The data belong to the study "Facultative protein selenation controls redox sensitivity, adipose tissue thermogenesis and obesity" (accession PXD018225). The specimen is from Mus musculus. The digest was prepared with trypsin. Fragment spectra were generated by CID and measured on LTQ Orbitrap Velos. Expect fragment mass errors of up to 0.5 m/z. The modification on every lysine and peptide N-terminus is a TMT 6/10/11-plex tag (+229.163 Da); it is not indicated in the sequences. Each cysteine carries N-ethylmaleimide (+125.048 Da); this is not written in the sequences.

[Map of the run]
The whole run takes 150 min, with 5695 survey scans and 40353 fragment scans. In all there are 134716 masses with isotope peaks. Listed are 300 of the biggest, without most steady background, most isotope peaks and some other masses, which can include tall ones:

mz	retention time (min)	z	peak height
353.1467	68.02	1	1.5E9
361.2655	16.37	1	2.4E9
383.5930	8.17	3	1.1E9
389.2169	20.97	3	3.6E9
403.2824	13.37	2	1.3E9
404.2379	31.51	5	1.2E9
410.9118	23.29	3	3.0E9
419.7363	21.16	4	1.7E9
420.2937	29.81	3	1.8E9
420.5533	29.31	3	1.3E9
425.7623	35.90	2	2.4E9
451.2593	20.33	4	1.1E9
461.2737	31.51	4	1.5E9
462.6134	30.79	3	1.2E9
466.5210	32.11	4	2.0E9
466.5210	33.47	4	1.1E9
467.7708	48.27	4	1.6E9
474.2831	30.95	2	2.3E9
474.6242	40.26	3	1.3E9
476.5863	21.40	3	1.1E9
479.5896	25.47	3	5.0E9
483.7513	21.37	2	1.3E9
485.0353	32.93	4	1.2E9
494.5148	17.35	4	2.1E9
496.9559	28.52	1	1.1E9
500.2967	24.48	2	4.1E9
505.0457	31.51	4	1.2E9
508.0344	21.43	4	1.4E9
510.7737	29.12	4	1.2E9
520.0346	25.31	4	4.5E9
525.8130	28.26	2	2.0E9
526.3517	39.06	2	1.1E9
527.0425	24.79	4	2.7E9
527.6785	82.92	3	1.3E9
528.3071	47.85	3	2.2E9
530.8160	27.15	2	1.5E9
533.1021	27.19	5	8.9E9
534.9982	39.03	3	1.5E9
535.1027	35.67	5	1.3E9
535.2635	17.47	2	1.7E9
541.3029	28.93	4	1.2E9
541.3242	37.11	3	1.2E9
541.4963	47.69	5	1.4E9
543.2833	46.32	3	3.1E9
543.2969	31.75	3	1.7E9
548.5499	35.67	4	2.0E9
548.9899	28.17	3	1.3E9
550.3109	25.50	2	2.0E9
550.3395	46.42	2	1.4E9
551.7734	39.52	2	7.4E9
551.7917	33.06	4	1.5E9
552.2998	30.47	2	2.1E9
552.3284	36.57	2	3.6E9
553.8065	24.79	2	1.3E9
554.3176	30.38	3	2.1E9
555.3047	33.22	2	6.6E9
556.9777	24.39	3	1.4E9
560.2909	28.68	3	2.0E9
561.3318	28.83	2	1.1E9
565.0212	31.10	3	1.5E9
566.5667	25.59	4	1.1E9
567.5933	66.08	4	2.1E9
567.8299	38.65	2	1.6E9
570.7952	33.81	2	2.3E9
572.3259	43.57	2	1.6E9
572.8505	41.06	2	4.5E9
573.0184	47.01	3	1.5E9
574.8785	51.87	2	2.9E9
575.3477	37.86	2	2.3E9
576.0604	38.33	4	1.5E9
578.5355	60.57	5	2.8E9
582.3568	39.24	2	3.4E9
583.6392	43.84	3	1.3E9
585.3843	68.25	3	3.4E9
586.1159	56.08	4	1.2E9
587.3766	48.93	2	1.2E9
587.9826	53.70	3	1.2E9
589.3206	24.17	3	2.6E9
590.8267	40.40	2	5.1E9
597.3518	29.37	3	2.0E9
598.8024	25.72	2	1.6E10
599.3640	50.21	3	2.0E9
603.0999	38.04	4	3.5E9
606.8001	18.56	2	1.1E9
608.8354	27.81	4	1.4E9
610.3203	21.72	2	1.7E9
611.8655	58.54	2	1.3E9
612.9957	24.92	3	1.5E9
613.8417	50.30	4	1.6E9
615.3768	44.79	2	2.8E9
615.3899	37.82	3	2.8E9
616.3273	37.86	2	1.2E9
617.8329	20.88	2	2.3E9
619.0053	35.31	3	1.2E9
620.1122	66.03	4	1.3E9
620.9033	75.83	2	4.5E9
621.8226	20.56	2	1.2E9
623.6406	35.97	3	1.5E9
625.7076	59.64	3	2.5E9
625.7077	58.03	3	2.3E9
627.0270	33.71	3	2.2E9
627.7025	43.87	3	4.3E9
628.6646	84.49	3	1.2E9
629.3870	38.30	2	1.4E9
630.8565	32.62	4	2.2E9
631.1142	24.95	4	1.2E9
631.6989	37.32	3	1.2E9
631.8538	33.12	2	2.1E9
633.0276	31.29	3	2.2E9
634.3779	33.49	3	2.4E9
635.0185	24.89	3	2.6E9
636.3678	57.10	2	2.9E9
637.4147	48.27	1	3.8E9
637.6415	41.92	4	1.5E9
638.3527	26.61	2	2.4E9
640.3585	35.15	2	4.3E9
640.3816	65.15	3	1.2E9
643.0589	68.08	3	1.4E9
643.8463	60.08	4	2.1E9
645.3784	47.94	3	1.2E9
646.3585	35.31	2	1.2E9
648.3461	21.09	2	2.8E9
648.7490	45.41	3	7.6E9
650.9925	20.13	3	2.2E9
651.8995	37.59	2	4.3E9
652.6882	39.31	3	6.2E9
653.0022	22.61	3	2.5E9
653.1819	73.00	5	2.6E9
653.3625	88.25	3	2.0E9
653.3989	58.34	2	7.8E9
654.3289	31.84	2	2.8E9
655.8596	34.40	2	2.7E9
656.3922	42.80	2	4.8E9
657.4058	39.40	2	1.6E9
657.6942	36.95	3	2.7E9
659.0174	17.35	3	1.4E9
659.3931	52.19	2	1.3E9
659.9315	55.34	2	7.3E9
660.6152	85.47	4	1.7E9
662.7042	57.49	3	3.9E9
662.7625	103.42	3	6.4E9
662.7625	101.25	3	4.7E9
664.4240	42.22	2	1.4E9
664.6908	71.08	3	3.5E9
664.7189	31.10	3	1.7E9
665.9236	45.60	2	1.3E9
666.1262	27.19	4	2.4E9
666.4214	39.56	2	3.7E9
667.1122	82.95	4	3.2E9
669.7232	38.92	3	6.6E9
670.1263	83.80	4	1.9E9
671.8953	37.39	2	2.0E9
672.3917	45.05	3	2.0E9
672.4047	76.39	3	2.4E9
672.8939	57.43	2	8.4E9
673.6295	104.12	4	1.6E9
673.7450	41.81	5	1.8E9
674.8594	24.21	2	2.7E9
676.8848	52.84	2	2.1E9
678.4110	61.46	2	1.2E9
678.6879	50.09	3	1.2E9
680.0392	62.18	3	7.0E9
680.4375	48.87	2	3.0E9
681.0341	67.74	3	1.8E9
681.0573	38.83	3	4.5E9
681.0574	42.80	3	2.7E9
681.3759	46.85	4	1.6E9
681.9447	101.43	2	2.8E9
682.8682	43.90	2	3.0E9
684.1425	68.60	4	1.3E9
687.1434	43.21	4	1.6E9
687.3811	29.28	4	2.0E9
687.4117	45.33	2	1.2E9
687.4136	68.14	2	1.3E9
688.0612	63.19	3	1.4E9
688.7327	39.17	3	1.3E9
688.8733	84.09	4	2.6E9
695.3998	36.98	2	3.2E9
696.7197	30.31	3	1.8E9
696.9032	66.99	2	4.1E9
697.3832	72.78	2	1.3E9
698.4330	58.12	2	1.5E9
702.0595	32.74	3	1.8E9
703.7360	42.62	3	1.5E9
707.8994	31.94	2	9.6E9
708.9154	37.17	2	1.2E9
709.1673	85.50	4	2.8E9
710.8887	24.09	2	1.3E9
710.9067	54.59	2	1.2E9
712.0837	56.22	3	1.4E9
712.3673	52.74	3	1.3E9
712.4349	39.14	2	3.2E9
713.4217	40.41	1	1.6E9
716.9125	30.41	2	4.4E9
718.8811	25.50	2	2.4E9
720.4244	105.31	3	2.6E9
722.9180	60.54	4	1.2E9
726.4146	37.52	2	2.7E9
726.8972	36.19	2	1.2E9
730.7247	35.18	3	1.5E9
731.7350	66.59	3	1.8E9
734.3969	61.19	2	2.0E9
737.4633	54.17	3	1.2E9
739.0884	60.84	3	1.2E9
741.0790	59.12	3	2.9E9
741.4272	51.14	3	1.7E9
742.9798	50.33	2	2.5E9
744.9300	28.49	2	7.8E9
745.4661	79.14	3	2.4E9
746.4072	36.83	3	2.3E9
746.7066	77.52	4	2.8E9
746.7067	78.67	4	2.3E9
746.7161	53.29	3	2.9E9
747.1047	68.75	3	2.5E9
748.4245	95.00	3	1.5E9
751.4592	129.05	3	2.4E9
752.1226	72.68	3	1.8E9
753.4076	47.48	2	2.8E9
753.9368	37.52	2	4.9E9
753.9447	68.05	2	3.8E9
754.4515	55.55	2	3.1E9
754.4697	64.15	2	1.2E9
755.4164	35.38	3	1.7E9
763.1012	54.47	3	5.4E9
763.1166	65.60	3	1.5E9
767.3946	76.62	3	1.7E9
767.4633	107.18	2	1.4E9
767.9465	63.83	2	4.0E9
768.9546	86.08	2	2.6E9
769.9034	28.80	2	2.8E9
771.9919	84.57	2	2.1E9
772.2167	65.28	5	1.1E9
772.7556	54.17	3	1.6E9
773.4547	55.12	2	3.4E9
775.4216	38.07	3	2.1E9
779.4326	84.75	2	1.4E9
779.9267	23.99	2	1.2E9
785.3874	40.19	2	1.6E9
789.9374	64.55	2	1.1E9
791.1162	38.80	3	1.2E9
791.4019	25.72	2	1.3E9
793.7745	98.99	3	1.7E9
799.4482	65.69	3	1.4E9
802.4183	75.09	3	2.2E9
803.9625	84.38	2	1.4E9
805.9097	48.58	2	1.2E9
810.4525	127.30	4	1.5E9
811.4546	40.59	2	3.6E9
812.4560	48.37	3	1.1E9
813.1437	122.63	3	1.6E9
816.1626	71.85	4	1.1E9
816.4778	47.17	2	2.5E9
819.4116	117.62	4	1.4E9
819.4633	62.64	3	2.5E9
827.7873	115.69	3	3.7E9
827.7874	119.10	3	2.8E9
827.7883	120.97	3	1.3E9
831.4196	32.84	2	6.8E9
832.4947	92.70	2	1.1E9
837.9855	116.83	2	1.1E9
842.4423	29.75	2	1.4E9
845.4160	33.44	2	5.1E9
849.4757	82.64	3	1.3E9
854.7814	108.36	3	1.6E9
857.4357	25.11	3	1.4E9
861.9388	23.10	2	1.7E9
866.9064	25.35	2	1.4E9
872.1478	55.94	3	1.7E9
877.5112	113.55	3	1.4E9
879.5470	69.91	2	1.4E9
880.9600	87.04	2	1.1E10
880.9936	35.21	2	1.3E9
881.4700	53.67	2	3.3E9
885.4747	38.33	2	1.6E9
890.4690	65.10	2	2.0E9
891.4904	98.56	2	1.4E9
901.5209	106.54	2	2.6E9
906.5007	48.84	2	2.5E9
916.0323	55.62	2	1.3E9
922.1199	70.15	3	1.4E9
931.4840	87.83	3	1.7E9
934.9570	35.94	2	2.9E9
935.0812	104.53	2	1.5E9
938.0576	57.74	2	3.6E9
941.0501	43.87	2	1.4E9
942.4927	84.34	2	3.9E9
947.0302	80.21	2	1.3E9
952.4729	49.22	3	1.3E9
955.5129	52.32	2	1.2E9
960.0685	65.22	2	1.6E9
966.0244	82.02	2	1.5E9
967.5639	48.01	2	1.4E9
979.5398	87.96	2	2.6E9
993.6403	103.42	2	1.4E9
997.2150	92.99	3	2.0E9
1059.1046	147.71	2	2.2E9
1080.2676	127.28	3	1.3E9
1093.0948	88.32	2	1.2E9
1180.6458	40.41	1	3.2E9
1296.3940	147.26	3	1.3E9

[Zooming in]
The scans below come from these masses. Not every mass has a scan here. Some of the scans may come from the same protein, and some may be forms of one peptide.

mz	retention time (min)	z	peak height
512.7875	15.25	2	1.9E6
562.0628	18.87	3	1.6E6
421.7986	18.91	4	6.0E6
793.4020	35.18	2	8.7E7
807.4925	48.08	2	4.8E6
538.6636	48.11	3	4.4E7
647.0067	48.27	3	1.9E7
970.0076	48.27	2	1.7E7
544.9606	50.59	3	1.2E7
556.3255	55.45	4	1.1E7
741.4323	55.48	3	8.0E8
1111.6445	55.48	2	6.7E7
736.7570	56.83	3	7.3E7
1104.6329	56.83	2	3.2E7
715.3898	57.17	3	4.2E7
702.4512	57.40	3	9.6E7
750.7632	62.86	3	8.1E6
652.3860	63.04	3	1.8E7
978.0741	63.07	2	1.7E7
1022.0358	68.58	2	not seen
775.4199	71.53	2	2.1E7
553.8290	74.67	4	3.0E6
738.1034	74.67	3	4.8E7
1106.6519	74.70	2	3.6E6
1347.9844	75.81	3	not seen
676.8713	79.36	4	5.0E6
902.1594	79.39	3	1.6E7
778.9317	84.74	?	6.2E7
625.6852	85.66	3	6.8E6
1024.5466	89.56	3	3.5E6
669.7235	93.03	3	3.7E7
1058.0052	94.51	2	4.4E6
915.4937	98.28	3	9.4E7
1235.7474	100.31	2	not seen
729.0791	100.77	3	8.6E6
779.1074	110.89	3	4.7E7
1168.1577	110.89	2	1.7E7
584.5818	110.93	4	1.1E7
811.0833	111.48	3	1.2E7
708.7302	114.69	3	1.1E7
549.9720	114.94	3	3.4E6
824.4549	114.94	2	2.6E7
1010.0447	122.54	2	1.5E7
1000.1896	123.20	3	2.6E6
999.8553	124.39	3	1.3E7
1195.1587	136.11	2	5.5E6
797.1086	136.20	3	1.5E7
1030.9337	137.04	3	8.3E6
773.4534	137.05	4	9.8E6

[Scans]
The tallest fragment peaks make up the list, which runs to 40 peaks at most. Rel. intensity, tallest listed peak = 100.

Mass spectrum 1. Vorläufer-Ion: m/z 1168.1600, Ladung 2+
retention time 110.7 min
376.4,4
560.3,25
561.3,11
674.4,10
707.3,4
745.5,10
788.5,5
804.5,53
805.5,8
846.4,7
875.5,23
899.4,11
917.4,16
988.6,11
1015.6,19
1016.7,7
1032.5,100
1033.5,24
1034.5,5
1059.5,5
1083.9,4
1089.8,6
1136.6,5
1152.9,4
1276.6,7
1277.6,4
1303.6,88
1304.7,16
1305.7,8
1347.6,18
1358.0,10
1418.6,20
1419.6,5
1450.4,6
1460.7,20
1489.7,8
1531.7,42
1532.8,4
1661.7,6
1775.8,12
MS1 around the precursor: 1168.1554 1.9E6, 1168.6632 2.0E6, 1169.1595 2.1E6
Interpreted peaks:
  376.4 y1
  560.3 y3
  707.3 y4
  804.5 y5
  875.5 y6
  988.6 y7
  1059.5 y8
  1303.6 y10
  1418.6 y11
  1489.7 y12
  1661.7 y14
  674.4 b4
  745.5 b5
  846.4 b6
  917.4 b7
  1032.5 b8
  1276.6 b10
  1347.6 b11
  1460.7 b12
  1531.7 b13
  1775.8 b15
  899.4 b7-18
  805.5 y5 M+1
  1033.5 b8 M+1
  1277.6 b10 M+1
  1304.7 y10 M+1
  1419.6 y11 M+1
  1532.8 b13 M+1
Putative IDs:
  TTELATADPFALAPFPSK	0.99
Source protein: Uncharacterized protein FLJ45252 homolog (Q6PIU9)

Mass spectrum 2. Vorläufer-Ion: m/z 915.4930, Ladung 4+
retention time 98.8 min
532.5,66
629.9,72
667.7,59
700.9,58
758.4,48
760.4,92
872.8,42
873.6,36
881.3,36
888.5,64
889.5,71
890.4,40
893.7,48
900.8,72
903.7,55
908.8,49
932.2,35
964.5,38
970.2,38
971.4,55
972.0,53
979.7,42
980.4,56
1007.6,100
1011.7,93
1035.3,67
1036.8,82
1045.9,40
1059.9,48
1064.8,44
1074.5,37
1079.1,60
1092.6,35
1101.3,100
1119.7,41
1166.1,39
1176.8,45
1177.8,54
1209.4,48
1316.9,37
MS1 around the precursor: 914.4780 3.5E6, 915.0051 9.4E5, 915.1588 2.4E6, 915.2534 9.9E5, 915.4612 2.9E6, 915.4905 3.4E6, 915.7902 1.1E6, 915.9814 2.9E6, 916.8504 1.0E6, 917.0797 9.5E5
Interpreted peaks: none made
Putative IDs: not identified

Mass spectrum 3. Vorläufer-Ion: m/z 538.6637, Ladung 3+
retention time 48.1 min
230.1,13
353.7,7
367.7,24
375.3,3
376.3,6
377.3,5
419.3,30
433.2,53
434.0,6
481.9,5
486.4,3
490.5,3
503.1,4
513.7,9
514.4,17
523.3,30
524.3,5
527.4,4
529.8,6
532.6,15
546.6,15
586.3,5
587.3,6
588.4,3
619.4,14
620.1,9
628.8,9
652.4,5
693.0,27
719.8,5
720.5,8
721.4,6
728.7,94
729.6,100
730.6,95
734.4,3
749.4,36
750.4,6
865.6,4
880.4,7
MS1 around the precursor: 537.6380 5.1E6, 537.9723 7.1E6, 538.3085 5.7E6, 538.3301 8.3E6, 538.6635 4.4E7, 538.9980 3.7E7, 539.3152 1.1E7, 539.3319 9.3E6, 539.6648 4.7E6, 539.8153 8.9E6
Interpreted peaks:
  376.3 y1
  523.3 y2
  652.4 y3
  749.4 y4
  375.3 y4^2
  880.4 y5
  619.4 y6^2
  734.4 b2
  367.7 b2^2
  865.6 b3
  433.2 b3^2
  481.9 b4^2
  546.6 b5^2
  620.1 b6^2
  524.3 y2 M+1
  750.4 y4 M+1
Putative IDs:
  FKMPEFK	0.99
Source protein: AHNAK nucleoprotein 2 (Ahnak2, A0A7N9VR94)

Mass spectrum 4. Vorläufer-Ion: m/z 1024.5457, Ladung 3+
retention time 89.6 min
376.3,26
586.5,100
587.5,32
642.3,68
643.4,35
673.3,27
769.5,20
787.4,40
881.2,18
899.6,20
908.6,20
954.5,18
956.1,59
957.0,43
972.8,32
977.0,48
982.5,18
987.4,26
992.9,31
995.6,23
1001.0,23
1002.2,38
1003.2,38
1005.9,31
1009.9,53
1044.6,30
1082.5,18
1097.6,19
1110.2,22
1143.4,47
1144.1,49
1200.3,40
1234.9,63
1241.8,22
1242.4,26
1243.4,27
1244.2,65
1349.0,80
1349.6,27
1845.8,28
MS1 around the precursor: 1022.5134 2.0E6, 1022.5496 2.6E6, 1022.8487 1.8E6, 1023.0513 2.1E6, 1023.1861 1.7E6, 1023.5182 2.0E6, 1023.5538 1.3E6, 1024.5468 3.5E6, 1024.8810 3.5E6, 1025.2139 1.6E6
Interpreted peaks:
  376.3 y1
  586.5 y3
  673.3 y4
  787.4 y6
  1044.6 y8
  642.3 b6
  908.6 b17^2
  1200.3 b23^2
  1243.4 b24^2
  1349.0 b26^2
  769.5 y6-18
  956.1 b18-18^2
  899.6 b17-18^2 or y7-17
  1143.4 b21^2 or y9
  587.5 y3 M+1
  643.4 b6 M+1
Putative IDs:
  AGGAGVPAFYTS(fo)TGYGTLVQEGGSPIK	0.15
  AGGAGVPAFYTSTGYGT(fo)LVQEGGSPIK	0.10
  AGGAGVPAFYT(fo)STGYGTLVQEGGSPIK	0.10
  AGGAGVPAFYTST(fo)GYGTLVQEGGSPIK	0.10
  anything else	0.55
Localization is not certain.
Source protein: Succinyl-CoA:3-ketoacid coenzyme A transferase 1, mitochondrial (Oxct1, Q9D0K2), if the peptide is right

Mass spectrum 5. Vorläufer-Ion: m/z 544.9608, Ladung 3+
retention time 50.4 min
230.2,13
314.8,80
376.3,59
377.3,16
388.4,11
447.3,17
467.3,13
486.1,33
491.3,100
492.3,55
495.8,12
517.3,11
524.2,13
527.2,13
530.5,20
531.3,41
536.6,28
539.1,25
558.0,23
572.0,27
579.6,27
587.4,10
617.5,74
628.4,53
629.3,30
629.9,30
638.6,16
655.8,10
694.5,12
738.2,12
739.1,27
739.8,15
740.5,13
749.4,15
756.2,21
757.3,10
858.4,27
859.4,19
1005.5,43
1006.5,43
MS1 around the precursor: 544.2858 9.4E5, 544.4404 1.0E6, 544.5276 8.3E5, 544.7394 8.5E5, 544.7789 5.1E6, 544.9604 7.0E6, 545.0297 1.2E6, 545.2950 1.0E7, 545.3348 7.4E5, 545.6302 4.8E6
Interpreted peaks:
  376.3 y1
  491.3 y2
  628.4 y3
  314.8 y3^2
  388.4 y4^2
  858.4 b4
  1005.5 b5
  572.0 b6^2
  539.1 precursor-18^3
  377.3 y1 M+1
  859.4 b4 M+1
Putative IDs:
  LWCTFHDK	0.98
Source protein: Aldo-keto reductase family 1 member B1 (Akr1b1, P45376)

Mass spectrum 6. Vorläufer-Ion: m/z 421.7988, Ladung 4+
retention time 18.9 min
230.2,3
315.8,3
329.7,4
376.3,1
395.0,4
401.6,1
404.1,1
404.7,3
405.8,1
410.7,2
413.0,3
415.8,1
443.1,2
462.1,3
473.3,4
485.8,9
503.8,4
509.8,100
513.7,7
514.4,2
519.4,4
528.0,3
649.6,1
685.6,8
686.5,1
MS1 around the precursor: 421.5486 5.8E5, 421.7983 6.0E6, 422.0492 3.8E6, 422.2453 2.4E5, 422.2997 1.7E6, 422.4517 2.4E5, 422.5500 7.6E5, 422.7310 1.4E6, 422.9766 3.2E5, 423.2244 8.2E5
Interpreted peaks:
  473.3 y2
Putative IDs:
  KIPGKPK	0.90
Source protein: Spermatogenesis-associated protein 31F1B (Spata31f1b, C0HKD1)

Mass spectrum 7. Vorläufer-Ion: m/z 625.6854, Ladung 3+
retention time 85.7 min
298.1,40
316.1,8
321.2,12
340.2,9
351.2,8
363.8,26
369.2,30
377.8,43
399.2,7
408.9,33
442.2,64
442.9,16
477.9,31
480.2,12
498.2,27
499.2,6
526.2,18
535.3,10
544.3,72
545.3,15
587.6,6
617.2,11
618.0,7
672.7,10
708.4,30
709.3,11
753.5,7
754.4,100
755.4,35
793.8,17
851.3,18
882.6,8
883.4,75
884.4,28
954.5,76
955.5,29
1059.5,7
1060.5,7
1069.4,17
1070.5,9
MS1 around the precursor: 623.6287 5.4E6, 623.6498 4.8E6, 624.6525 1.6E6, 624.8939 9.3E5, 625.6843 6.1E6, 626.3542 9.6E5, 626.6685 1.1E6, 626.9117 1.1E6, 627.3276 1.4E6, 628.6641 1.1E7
Interpreted peaks:
  1059.5 y9
  351.2 b4^2
  408.9 b5^2
  672.7 b10^2
  793.8 b12^2
  851.3 b13^2
Putative IDs:
  ARFPDLPFVALEDR	0.90
Source protein: 5'(3')-deoxyribonucleotidase, mitochondrial (Nt5m, Q8VCE6)

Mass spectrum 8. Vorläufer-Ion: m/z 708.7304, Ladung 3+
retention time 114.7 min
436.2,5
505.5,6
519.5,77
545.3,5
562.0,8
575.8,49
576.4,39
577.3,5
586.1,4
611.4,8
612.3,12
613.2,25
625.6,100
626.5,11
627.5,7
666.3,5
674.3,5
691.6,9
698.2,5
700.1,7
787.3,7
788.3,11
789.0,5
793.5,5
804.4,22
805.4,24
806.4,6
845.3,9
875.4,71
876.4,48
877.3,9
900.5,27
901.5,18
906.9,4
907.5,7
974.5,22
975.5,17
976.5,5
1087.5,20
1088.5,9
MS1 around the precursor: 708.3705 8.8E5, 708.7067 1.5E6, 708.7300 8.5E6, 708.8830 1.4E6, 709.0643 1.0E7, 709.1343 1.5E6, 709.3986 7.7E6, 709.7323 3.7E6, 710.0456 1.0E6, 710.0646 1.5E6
Interpreted peaks:
  436.2 y3
  875.4 y7
  974.5 y8
  1087.5 y9
  613.2 y10^2
  545.3 b3
  674.3 b4
  900.5 b6
  519.5 b7^2
  575.8 b8^2
  625.6 b9^2
  845.3 b13^2
  876.4 y7 M+1
  901.5 b6 M+1
  1088.5 y9 M+1
Putative IDs:
  VTDEILHLVPNIDNFR	0.99
Source protein: Poly(A) polymerase alpha (Papola, Q61183)

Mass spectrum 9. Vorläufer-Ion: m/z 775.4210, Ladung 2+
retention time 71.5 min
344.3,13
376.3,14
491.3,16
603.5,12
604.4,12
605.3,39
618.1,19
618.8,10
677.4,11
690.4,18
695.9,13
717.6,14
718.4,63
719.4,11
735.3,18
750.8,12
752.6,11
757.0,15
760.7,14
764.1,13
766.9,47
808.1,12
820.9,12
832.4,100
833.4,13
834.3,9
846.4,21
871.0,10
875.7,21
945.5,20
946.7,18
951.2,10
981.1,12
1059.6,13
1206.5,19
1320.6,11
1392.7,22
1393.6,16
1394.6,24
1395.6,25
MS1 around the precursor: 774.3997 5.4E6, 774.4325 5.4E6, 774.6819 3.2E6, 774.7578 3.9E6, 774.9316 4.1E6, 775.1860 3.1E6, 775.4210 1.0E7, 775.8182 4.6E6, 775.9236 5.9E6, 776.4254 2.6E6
Interpreted peaks:
  376.3 y1
  604.4 y2
  735.3 y3
  832.4 y4
  945.5 y5
  1059.6 y6
  1206.5 y7
  344.3 b1
  491.3 b2
  605.3 b3
  718.4 b4
  690.4 a4
  766.9 precursor-18^2
  719.4 b4 M+1
  833.4 y4 M+1
Putative IDs:
  NFNLPMCK	0.99
Source protein: Succinyl-CoA:3-ketoacid coenzyme A transferase 1, mitochondrial (Oxct1, Q9D0K2)

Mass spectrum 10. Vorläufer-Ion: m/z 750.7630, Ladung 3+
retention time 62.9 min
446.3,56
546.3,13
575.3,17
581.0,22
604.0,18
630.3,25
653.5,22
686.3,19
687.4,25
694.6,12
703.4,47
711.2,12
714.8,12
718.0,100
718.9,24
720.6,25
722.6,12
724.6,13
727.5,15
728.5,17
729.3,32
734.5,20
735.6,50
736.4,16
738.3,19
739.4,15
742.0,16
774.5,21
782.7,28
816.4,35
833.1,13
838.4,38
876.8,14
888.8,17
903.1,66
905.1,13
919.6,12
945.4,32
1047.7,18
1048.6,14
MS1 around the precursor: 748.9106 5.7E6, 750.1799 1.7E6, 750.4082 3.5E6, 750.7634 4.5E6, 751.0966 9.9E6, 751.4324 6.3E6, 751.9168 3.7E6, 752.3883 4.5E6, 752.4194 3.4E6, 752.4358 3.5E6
Interpreted peaks:
  446.3 y4
  575.3 y5
  703.4 y6
  816.4 y7
  945.4 y8
  919.6 b6
  546.3 b8^2
  604.0 b9^2
  653.5 b10^2
  718.0 b11^2
  774.5 b12^2
  838.4 b13^2
  903.1 b14^2
  686.3 y6-17
Putative IDs:
  LRPIPITAS(fo)VEIQEPSSR	0.75
  LRPIPIT(fo)ASVEIQEPSSR	0.10
  anything else	0.15
Localization is not certain.
Source protein: Integrin alpha-6 (Itga6, Q61739)

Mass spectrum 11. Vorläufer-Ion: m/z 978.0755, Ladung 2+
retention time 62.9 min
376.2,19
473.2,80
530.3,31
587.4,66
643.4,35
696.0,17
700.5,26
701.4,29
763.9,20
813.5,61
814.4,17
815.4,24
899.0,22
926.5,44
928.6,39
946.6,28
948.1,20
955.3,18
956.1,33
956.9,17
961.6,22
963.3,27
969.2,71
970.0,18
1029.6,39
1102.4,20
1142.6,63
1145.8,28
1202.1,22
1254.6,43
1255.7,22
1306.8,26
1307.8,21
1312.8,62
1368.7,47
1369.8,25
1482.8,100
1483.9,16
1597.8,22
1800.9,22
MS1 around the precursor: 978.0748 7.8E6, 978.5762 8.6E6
Interpreted peaks:
  376.2 y1
  587.4 y3
  701.4 y4
  815.4 y5
  928.6 y6
  1029.6 y7
  1142.6 y8
  1312.8 y10
  1482.8 y12
  1597.8 y13
  473.2 b2
  530.3 b3
  643.4 b4
  700.5 b5
  813.5 b6
  926.5 b7
  1254.6 b10
  1368.7 b11
  969.2 precursor-18^2
  970.0 precursor-17^2
  814.4 b6 M+1
  1369.8 b11 M+1
  1483.9 y12 M+1
Putative IDs:
  QN(deam)GIGILTLNNPNK	0.95
Source protein: Ethylmalonyl-CoA decarboxylase (Echdc1, Q9D9V3)

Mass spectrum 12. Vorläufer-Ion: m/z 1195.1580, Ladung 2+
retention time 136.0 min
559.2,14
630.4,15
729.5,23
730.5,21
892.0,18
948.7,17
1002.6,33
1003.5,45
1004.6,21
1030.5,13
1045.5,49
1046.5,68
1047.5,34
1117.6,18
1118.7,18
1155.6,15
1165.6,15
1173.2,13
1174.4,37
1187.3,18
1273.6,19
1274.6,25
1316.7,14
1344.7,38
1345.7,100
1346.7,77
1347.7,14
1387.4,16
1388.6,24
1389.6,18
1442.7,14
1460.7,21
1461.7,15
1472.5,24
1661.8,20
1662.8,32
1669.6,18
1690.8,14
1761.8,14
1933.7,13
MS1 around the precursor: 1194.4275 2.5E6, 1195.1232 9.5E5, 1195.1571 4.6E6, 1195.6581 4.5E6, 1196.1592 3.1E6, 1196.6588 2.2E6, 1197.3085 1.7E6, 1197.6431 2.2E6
Interpreted peaks:
  1002.6 y9
  1117.6 y10
  1273.6 y12
  1344.7 y13
  559.2 b3
  630.4 b4
  729.5 b5
  1045.5 b8
  1442.7 y14-17
  1155.6 b10-18
Putative IDs:
  DLTAVSNN(deam)AGVDNFGLGLLLR	0.85
  anything else	0.15
Source protein: Succinyl-CoA:3-ketoacid coenzyme A transferase 1, mitochondrial (Oxct1, Q9D0K2)

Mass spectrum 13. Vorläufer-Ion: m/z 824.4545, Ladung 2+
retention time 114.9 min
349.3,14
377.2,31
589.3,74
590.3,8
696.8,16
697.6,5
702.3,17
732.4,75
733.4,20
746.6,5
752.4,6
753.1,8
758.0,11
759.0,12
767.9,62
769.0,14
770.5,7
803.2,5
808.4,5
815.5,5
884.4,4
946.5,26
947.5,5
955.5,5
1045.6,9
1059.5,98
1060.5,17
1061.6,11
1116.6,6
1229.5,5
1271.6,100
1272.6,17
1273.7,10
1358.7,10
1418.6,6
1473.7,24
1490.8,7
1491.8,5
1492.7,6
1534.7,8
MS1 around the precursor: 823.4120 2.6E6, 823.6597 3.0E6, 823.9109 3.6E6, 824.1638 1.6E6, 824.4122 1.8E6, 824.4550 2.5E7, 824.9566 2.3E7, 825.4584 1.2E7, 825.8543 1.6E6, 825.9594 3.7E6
Interpreted peaks:
  1059.5 y9
  1271.6 y11
  377.2 b1
  589.3 b3
  1045.6 b7
  1116.6 b8
  1229.5 b9
  1358.7 b10
  1473.7 b11
  349.3 a1
  702.3 b4 or y6
  946.5 y8 or b6
  815.5 precursor-18^2
  590.3 b3 M+1
  1060.5 y9 M+1
  1272.6 y11 M+1
Putative IDs:
  FPDLPFVALEDR	0.99
Source protein: 5'(3')-deoxyribonucleotidase, mitochondrial (Nt5m, Q8VCE6)

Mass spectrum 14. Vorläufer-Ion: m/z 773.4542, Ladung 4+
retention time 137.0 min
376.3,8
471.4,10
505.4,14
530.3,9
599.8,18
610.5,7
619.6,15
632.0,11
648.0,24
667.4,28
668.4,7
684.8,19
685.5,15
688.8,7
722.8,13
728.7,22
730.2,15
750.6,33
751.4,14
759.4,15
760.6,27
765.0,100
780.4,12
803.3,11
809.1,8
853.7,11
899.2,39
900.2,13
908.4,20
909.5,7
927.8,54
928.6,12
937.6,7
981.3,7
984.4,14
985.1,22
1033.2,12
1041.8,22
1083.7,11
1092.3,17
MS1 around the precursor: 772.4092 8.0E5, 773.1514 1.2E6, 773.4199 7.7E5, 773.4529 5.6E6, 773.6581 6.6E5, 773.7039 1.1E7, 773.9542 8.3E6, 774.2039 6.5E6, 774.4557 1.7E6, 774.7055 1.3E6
Interpreted peaks:
  376.3 y1
  750.6 y12^2
  899.2 y15^2
  927.8 y16^2
  984.4 y17^2
  1041.8 y18^2
  1092.3 y19^2
  728.7 y19^3
  809.1 y21^3
  471.4 b2
  667.4 b4
  780.4 b5
  908.4 b6
  599.8 y15^3 or y9^2
  668.4 b4 M+1
  909.5 b6 M+1
Putative IDs:
  QIPVLQTNNGPSLMGLSTIATHLVK	0.99
Source protein: Eukaryotic translation elongation factor 1 epsilon-1 (Eef1e1, Q9D1M4)

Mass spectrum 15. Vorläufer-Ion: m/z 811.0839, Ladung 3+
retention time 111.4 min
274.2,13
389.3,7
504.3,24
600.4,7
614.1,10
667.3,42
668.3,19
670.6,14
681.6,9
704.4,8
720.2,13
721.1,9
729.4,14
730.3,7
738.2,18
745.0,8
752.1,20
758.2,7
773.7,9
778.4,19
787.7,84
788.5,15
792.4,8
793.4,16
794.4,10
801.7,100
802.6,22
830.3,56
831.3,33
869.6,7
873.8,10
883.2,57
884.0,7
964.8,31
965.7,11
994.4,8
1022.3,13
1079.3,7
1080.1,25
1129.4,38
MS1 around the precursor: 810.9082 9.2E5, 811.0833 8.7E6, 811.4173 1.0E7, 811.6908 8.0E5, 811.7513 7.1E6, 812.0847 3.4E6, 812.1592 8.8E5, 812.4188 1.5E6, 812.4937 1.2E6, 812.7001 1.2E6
Interpreted peaks: none made
Putative IDs: no peptide assigned

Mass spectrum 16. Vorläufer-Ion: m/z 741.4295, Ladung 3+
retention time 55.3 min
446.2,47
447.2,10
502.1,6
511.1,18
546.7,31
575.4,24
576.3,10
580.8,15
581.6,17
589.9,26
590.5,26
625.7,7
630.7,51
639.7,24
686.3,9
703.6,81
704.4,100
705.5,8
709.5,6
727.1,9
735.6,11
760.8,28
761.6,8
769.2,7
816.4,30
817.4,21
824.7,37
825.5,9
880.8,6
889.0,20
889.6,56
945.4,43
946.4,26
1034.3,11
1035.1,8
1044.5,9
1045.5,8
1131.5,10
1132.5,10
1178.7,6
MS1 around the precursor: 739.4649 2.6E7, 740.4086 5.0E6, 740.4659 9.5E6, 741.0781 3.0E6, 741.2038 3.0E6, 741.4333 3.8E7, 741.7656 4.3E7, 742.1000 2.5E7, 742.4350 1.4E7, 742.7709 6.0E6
Interpreted peaks:
  446.2 y4
  575.4 y5
  816.4 y7
  945.4 y8
  1044.5 y9
  1131.5 y10
  709.5 b4
  511.1 b7^2
  546.7 b8^2
  1178.7 b9
  589.9 b9^2
  639.7 b10^2
  760.8 b12^2
  824.7 b13^2
  889.0 b14^2
  686.3 y6-17
  580.8 b9-18^2
  630.7 b10-18^2
  703.6 b11^2 or y6
  735.6 precursor-18^3
  447.2 y4 M+1
  576.3 y5 M+1
  946.4 y8 M+1
Putative IDs:
  LRPIPITASVEIQEPSSR	0.99
Source protein: Integrin alpha-6 (Itga6, Q61739)

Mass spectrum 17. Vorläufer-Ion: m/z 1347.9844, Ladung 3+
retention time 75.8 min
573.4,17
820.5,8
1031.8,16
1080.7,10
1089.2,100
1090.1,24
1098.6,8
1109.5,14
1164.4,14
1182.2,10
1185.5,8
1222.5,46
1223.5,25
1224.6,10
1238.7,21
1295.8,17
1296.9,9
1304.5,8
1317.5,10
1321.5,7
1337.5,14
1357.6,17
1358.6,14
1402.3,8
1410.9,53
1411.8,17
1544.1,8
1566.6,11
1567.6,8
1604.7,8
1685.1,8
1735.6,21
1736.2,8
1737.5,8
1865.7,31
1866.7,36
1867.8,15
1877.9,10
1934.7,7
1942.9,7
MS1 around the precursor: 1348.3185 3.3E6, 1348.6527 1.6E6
Interpreted peaks:
  1109.5 y10
  1222.5 y11
  1337.5 y12
  1566.6 y14
  1865.7 y16
  1164.4 y20^2
  1544.1 y26^2
  1735.6 y30^2
  1098.6 b10
  1185.5 b11
  1357.6 b13
  1031.8 b17^2
  1089.2 b18^2
  1182.2 b19^2
  1238.7 b20^2
  1295.8 b21^2
  1410.9 b23^2
  1685.1 b28^2
  1877.9 b32^2
  1934.7 b33^2
  1223.5 y11 M+1
  1358.6 b13 M+1
  1567.6 y14 M+1
  1866.7 y16 M+1
Putative IDs:
  ASGQPQSAAASGDKAFEDWLNDDLGSYQGAQENR	0.99
Source protein: ADP-ribosylation factor GTPase-activating protein 1 (Arfgap1, Q9EPJ9)

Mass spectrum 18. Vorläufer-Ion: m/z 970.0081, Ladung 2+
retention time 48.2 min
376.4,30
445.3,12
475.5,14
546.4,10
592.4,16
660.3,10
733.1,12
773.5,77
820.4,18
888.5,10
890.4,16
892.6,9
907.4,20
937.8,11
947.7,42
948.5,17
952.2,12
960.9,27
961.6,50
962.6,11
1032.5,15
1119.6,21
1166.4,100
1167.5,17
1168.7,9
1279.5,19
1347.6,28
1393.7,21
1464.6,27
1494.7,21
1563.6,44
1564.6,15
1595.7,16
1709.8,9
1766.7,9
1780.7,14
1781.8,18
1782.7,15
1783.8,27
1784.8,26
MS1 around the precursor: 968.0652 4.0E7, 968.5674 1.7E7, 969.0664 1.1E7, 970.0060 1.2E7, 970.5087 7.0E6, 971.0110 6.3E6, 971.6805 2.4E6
Interpreted peaks:
  376.4 y1
  475.5 y2
  546.4 y3
  660.3 y4
  773.5 y5
  888.5 y6
  1032.5 y8
  1119.6 y9
  1347.6 y10
  1494.7 y11
  1595.7 y12
  445.3 b2
  592.4 b3
  820.4 b4
  907.4 b5
  1166.4 b8
  1279.5 b9
  1393.7 b10
  1464.6 b11
  1563.6 b12
  890.4 b5-17
  960.9 precursor-18^2
  1167.5 b8 M+1
  1564.6 b12 M+1
Putative IDs:
  NTFCSGSDLNAVK	0.99
Source protein: Ethylmalonyl-CoA decarboxylase (Echdc1, Q9D9V3)

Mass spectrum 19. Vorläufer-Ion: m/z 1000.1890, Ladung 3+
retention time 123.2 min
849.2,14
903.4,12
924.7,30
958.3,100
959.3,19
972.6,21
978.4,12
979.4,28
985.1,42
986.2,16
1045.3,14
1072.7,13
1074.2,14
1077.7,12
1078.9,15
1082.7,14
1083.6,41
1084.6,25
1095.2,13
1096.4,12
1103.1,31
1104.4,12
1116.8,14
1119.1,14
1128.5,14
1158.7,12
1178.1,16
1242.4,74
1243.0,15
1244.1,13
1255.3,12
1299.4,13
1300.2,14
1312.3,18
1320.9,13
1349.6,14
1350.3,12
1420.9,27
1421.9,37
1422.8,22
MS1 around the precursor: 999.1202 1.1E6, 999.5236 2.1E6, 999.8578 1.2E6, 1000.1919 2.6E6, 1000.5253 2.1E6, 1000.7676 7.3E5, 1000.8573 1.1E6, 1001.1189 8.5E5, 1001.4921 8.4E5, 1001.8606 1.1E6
Interpreted peaks: none made
Putative IDs: none found

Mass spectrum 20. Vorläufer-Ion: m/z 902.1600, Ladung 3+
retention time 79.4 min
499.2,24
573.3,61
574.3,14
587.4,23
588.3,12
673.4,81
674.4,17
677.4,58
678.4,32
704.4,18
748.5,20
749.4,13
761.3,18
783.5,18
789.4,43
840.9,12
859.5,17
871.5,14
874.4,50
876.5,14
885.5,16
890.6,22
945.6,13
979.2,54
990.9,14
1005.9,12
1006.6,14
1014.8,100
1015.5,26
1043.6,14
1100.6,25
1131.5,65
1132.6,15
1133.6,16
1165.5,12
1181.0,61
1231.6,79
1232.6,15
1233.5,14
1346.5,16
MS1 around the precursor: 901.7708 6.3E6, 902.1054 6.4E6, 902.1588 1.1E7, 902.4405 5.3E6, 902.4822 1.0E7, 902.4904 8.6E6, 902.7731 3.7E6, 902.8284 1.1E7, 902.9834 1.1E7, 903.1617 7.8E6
Interpreted peaks:
  677.4 y4
  748.5 y5
  587.4 b1
  783.5 b9^2
  840.9 b10^2
  979.2 b12^2
  1014.8 b13^2
  1165.5 b16^2
  588.3 b1 M+1
  678.4 y4 M+1
Putative IDs:
  KPQFVDFMNNNYAPGFK	0.90
Source protein: Plasma alpha-L-fucosidase (Fuca2, Q99KR8)

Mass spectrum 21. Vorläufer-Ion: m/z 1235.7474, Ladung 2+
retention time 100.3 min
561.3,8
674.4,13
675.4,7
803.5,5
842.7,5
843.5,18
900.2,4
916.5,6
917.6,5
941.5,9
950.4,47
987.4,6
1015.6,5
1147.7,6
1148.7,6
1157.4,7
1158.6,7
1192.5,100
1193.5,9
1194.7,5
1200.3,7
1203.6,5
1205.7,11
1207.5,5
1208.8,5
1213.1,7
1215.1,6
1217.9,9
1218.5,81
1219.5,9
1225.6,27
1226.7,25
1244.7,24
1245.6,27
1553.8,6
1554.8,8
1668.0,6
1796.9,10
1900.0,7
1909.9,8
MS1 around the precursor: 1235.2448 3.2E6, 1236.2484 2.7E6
Interpreted peaks:
  561.3 y3
  674.4 y4
  803.5 y5
  916.5 y6
  1015.6 y7
  1225.6 y9
  950.4 y15^2
  1244.7 b9
  1553.8 b12
  1208.8 y9-17
  941.5 y15-18^2 or y15-17^2
  675.4 y4 M+1
  1226.7 y9 M+1
Putative IDs:
  IIDTSLTRDPLVIELGQK at M+1	0.90
Source protein: Peptidyl-prolyl cis-trans isomerase FKBP11 (Fkbp11, Q9D1M7)

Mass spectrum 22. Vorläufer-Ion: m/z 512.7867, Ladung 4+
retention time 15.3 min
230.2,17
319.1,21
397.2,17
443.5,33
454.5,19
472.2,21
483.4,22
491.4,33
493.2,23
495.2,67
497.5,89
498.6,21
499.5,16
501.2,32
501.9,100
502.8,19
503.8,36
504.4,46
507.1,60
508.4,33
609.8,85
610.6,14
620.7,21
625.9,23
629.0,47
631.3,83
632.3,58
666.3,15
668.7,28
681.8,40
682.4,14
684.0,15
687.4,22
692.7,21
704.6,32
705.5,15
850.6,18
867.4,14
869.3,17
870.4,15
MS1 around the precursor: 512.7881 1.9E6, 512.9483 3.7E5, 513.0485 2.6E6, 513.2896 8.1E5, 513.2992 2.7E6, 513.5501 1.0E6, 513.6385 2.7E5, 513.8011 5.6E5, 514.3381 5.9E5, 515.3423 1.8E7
Interpreted peaks: none made
Putative IDs: none found

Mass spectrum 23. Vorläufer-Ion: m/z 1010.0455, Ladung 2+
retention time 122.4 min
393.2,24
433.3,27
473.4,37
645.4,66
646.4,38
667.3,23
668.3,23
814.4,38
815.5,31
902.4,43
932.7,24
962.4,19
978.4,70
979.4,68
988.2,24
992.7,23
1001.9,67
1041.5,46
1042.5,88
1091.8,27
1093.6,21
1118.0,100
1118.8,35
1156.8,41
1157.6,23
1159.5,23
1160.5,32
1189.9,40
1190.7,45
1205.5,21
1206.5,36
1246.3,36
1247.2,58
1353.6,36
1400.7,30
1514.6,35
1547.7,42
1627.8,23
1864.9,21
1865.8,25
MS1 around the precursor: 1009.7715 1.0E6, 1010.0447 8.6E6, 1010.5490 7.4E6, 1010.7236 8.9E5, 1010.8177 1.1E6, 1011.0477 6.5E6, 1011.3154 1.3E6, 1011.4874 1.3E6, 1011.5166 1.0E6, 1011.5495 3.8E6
Interpreted peaks:
  433.3 y2
  667.3 y4
  814.4 y5
  1041.5 y7
  1156.8 y8
  393.2 b1
  978.4 b6
  1205.5 b8
  1001.9 precursor-17^2
  1157.6 y8 M+1
Putative IDs:
  YLNGWDNIFSFGK	0.99
Source protein: Sterol 26-hydroxylase, mitochondrial (Cyp27a1, Q9DBG1)

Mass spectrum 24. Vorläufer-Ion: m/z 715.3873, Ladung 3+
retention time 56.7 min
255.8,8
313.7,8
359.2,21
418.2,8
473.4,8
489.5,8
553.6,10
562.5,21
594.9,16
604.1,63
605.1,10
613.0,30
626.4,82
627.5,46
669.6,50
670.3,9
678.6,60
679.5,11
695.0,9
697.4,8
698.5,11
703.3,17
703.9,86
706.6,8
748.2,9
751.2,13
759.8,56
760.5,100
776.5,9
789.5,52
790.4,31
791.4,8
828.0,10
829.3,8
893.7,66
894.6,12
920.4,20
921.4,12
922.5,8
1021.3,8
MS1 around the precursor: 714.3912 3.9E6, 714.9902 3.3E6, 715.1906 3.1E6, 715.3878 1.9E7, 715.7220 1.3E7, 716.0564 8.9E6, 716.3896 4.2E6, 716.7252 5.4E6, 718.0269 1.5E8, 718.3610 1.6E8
Interpreted peaks: none made
Putative IDs: unknown

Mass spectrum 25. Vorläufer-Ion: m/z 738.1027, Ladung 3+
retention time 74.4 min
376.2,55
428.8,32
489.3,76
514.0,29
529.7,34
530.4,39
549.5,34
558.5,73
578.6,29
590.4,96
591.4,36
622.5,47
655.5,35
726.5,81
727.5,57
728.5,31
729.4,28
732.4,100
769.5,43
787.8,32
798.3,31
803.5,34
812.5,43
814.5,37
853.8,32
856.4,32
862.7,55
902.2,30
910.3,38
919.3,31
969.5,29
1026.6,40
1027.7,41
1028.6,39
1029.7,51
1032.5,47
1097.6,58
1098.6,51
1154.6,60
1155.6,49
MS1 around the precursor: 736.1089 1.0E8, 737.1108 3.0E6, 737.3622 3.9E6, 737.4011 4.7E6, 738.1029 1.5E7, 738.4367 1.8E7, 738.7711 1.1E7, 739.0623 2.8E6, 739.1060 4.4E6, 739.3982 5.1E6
Interpreted peaks:
  376.2 y1
  489.3 y2
  590.4 y3
  727.5 y4
  814.5 y5
  558.5 y8^2
  622.5 y10^2
  655.5 b4
  769.5 b5
  856.4 b6
  969.5 b7
  1026.6 b8
  514.0 b8^2
  1097.6 b9
  549.5 b9^2
  1154.6 b10
  862.7 b15^2
  919.3 b16^2
  732.4 precursor-18^3
  591.4 y3 M+1
  728.5 y4 M+1
  1098.6 b9 M+1
  1155.6 b10 M+1
Putative IDs:
  IQALNSLGAGPFSHTIK	0.99
Source protein: Fibronectin type-III domain-containing protein 3A (Fndc3a, Q8BX90)

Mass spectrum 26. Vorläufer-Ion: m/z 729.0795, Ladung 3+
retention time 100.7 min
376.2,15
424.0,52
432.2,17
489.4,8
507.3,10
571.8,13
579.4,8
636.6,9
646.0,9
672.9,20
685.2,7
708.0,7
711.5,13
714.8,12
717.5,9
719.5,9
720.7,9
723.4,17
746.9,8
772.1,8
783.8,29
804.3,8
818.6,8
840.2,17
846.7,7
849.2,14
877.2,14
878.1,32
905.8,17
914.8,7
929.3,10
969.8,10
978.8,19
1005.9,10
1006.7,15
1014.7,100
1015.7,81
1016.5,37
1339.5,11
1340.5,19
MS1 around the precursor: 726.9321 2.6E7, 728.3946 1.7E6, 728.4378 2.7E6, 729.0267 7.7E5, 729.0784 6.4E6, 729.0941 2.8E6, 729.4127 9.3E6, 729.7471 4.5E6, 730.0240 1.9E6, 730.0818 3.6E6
Interpreted peaks:
  376.2 y1
  489.4 y2
  846.7 y3
  424.0 y3^2
  636.6 y6^2
  804.3 y9^2
  432.2 b2
  579.4 b3
  1339.5 b9
  849.2 b10^2
  905.8 b11^2
  723.4 precursor-18^3
Putative IDs:
  SDFFTSFYDKLK	0.98
Source protein: Poly(A) polymerase alpha (Papola, Q61183)

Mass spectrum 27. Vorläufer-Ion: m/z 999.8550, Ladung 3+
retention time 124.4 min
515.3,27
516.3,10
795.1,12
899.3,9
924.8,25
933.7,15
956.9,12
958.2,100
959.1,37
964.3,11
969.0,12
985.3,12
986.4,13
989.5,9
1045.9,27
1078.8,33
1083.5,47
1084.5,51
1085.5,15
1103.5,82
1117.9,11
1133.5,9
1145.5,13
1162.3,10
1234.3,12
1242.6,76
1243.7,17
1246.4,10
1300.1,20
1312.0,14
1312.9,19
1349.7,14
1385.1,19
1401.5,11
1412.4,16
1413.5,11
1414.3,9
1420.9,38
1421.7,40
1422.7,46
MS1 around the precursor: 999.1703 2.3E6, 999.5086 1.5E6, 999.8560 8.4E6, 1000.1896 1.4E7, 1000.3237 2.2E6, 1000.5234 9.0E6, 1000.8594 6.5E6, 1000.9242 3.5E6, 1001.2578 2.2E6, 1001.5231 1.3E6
Interpreted peaks:
  1083.5 y6
  969.0 y14^2
  1300.1 y19^2
  515.3 b3
  1133.5 b8
  795.1 b12^2
  958.2 b15^2
  1312.0 b20^2
  516.3 b3 M+1
Putative IDs:
  AVDCFTAALSVRPNDYLMWNK	0.90
Source protein: Peroxisomal targeting signal 1 receptor (Pex5, O09012)

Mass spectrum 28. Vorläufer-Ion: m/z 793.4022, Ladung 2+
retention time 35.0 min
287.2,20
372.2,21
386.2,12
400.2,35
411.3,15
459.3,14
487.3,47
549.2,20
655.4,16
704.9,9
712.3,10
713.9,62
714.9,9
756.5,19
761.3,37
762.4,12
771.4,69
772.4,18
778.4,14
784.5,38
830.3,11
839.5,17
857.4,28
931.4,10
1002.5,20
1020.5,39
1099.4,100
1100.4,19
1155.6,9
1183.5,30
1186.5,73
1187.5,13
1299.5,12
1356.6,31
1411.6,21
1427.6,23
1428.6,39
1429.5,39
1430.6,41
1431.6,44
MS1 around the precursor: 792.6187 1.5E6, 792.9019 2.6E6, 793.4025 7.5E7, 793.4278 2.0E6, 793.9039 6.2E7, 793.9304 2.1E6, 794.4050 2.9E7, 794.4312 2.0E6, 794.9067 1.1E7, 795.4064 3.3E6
Interpreted peaks:
  830.3 y5
  931.4 y6
  1099.4 y8
  1186.5 y9
  1299.5 y10
  287.2 b1
  400.2 b2
  487.3 b3
  655.4 b5
  756.5 b6
  857.4 b7
  1020.5 b8
  1183.5 b9
  1411.6 b10
  386.2 y2-17
  549.2 y3-17
  712.3 y4-17
  839.5 b7-18
  372.2 a2
  459.3 a3
  1155.6 a9
  1002.5 y7 or b8-18
  784.5 precursor-18^2
  1100.4 y8 M+1
  1187.5 y9 M+1
Putative IDs:
  GLSPATTYYCR	0.99
Source protein: Fibronectin type-III domain-containing protein 3A (Fndc3a, Q8BX90)

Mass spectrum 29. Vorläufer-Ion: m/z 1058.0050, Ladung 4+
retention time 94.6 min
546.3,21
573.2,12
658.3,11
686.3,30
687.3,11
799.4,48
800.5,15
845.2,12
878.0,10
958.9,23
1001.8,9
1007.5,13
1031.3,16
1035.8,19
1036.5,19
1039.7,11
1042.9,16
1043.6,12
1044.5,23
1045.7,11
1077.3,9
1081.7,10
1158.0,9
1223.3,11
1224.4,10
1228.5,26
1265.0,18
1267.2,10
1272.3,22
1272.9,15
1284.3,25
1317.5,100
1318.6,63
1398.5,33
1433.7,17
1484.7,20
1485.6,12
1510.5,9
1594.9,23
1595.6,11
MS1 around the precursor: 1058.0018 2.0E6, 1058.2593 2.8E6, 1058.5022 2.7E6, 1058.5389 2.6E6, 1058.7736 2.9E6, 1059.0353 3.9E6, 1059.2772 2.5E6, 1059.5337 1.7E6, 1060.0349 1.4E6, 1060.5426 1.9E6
Interpreted peaks: none made
Putative IDs: unknown

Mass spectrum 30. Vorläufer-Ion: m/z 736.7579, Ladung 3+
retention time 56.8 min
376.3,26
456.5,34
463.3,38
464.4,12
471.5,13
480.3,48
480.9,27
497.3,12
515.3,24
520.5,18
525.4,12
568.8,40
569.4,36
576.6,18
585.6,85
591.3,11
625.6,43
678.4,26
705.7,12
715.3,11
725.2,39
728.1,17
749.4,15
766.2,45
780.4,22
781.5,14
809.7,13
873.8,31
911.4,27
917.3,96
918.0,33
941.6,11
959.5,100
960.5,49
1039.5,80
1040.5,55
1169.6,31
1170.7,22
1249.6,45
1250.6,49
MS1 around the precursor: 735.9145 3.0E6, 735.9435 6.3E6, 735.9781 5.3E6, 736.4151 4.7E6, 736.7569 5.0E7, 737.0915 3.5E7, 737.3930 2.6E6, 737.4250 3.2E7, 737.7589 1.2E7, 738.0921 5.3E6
Interpreted peaks:
  376.3 y1
  463.3 y2
  591.3 y3
  678.4 y4
  749.4 y5
  959.5 y7
  480.3 y7^2
  1169.6 y9
  585.6 y9^2
  715.3 y11^2
  515.3 b3
  780.4 b6
  911.4 b7
  1039.5 b8
  520.5 b8^2
  568.8 b9^2
  1249.6 b10
  625.6 b10^2
  766.2 b13^2
  809.7 b14^2
  873.8 b15^2
  917.3 b16^2
  941.6 y7-18
  576.6 y9-18^2
  497.3 b3-18
  464.4 y2 M+1
  781.5 b6 M+1
  960.5 y7 M+1
  1040.5 b8 M+1
  1170.7 y9 M+1
Putative IDs:
  SPTPPAMQPLPLASQSK	0.99
Source protein: Ras association (RalGDS/AF-6) and pleckstrin homology domains 1 (Raph1, F2Z3U3)

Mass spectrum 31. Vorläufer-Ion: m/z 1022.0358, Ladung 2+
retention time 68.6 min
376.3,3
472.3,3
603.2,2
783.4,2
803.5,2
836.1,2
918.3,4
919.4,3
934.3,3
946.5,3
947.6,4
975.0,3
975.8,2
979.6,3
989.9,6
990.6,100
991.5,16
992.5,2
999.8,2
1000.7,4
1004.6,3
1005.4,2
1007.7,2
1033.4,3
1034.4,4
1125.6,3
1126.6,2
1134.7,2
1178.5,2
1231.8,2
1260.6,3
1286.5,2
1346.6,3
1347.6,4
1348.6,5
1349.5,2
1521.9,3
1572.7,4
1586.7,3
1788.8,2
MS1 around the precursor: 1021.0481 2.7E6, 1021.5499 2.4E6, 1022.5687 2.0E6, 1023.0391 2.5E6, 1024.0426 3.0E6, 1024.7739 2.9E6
Interpreted peaks:
  376.3 y1
  783.4 y4
  1125.6 y7
  472.3 b2
  603.2 b3
  803.5 b5
  918.3 b6
  1033.4 b7
  1260.6 b9
  1126.6 y7 M+1
Putative IDs:
  EIMAEDDQVFLM(ox)K	0.90
Source protein: Cytoplasmic dynein 1 light intermediate chain 1 (Dync1li1, Q8R1Q8)

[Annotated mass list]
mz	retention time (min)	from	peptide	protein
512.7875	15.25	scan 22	unknown	-
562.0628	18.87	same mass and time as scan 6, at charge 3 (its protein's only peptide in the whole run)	KIPGKPK	Spata31f1b (rests on one peptide)
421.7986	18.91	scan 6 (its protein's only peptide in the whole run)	KIPGKPK	Spata31f1b (rests on one peptide)
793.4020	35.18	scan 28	GLSPATTYYCR	Fndc3a
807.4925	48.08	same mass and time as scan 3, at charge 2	FKMPEFK	Ahnak2
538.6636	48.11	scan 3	FKMPEFK	Ahnak2
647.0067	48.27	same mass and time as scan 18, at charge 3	NTFCSGSDLNAVK	Echdc1
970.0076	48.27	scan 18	NTFCSGSDLNAVK	Echdc1
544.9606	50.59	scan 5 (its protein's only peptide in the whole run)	LWCTFHDK	Akr1b1 (rests on one peptide)
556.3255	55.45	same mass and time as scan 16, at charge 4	LRPIPITASVEIQEPSSR	Itga6
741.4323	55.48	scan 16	LRPIPITASVEIQEPSSR	Itga6
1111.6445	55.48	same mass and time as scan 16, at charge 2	LRPIPITASVEIQEPSSR	Itga6
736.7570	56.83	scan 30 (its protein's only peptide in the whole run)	SPTPPAMQPLPLASQSK	Raph1 (rests on one peptide)
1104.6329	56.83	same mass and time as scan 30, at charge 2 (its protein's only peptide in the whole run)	SPTPPAMQPLPLASQSK	Raph1 (rests on one peptide)
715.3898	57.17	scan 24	unknown	-
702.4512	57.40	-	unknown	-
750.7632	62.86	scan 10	LRPIPITAS(fo)VEIQEPSSR (site uncertain)	Itga6
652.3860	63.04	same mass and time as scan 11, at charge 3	QN(deam)GIGILTLNNPNK	Echdc1
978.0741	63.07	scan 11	QN(deam)GIGILTLNNPNK	Echdc1
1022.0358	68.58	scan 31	EIMAEDDQVFLM(ox)K	Dync1li1
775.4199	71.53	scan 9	NFNLPMCK	Oxct1
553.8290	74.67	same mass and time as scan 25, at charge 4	IQALNSLGAGPFSHTIK	Fndc3a
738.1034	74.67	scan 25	IQALNSLGAGPFSHTIK	Fndc3a
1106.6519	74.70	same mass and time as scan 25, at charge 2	IQALNSLGAGPFSHTIK	Fndc3a
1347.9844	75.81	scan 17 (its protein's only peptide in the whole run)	ASGQPQSAAASGDKAFEDWLNDDLGSYQGAQENR	Arfgap1 (rests on one peptide)
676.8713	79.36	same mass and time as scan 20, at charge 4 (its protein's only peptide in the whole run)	KPQFVDFMNNNYAPGFK	Fuca2 (rests on one peptide)
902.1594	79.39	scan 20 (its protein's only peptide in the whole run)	KPQFVDFMNNNYAPGFK	Fuca2 (rests on one peptide)
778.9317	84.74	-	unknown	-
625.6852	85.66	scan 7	ARFPDLPFVALEDR	Nt5m
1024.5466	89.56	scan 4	AGGAGVPAFYTS(fo)TGYGTLVQEGGSPIK (only a guess)	Oxct1, if the peptide is right
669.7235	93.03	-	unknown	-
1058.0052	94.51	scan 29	unknown	-
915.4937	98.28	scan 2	unknown	-
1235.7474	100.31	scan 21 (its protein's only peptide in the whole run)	IIDTSLTRDPLVIELGQK at M+1	Fkbp11 (rests on one peptide)
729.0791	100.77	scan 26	SDFFTSFYDKLK	Papola
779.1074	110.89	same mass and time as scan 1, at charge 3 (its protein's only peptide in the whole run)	TTELATADPFALAPFPSK	Uncharacterized protein FLJ45252 homolog (Q6PIU9) (rests on one peptide)
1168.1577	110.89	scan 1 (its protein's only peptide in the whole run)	TTELATADPFALAPFPSK	Uncharacterized protein FLJ45252 homolog (Q6PIU9) (rests on one peptide)
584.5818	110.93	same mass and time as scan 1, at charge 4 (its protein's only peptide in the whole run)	TTELATADPFALAPFPSK	Uncharacterized protein FLJ45252 homolog (Q6PIU9) (rests on one peptide)
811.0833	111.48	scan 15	unknown	-
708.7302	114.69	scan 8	VTDEILHLVPNIDNFR	Papola
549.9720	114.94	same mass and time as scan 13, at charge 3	FPDLPFVALEDR	Nt5m
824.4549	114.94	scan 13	FPDLPFVALEDR	Nt5m
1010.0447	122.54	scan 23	YLNGWDNIFSFGK	Cyp27a1
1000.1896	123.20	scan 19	unknown	-
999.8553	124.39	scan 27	AVDCFTAALSVRPNDYLMWNK	Pex5
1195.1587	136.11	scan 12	DLTAVSNN(deam)AGVDNFGLGLLLR	Oxct1
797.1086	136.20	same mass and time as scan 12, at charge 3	DLTAVSNN(deam)AGVDNFGLGLLLR	Oxct1
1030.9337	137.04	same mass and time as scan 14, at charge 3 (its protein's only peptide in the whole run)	QIPVLQTNNGPSLMGLSTIATHLVK	Eef1e1 (rests on one peptide)
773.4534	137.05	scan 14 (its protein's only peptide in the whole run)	QIPVLQTNNGPSLMGLSTIATHLVK	Eef1e1 (rests on one peptide)

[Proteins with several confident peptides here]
- Scans 7 and 13: 2 peptides of 5'(3')-deoxyribonucleotidase, mitochondrial (Nt5m, Q8VCE6). These scans cover residues 51-64 of its 220 residues.
- Scans 8 and 26: 2 peptides of Poly(A) polymerase alpha (Papola, Q61183). These scans cover residues 127-138 and 206-221 of its 739 residues.
- Scans 9 and 12: 2 peptides of Succinyl-CoA:3-ketoacid coenzyme A transferase 1, mitochondrial (Oxct1, Q9D0K2). These scans cover residues 84-104 and 229-236 of its 520 residues. Scan 4 may belong here too.
- Scans 11 and 18: 2 peptides of Ethylmalonyl-CoA decarboxylase (Echdc1, Q9D9V3). These scans cover residues 76-89 and 124-136 of its 322 residues.
- Scans 25 and 28: 2 peptides of Fibronectin type-III domain-containing protein 3A (Fndc3a, Q8BX90). These scans cover residues 818-828 and 928-944 of its 1198 residues.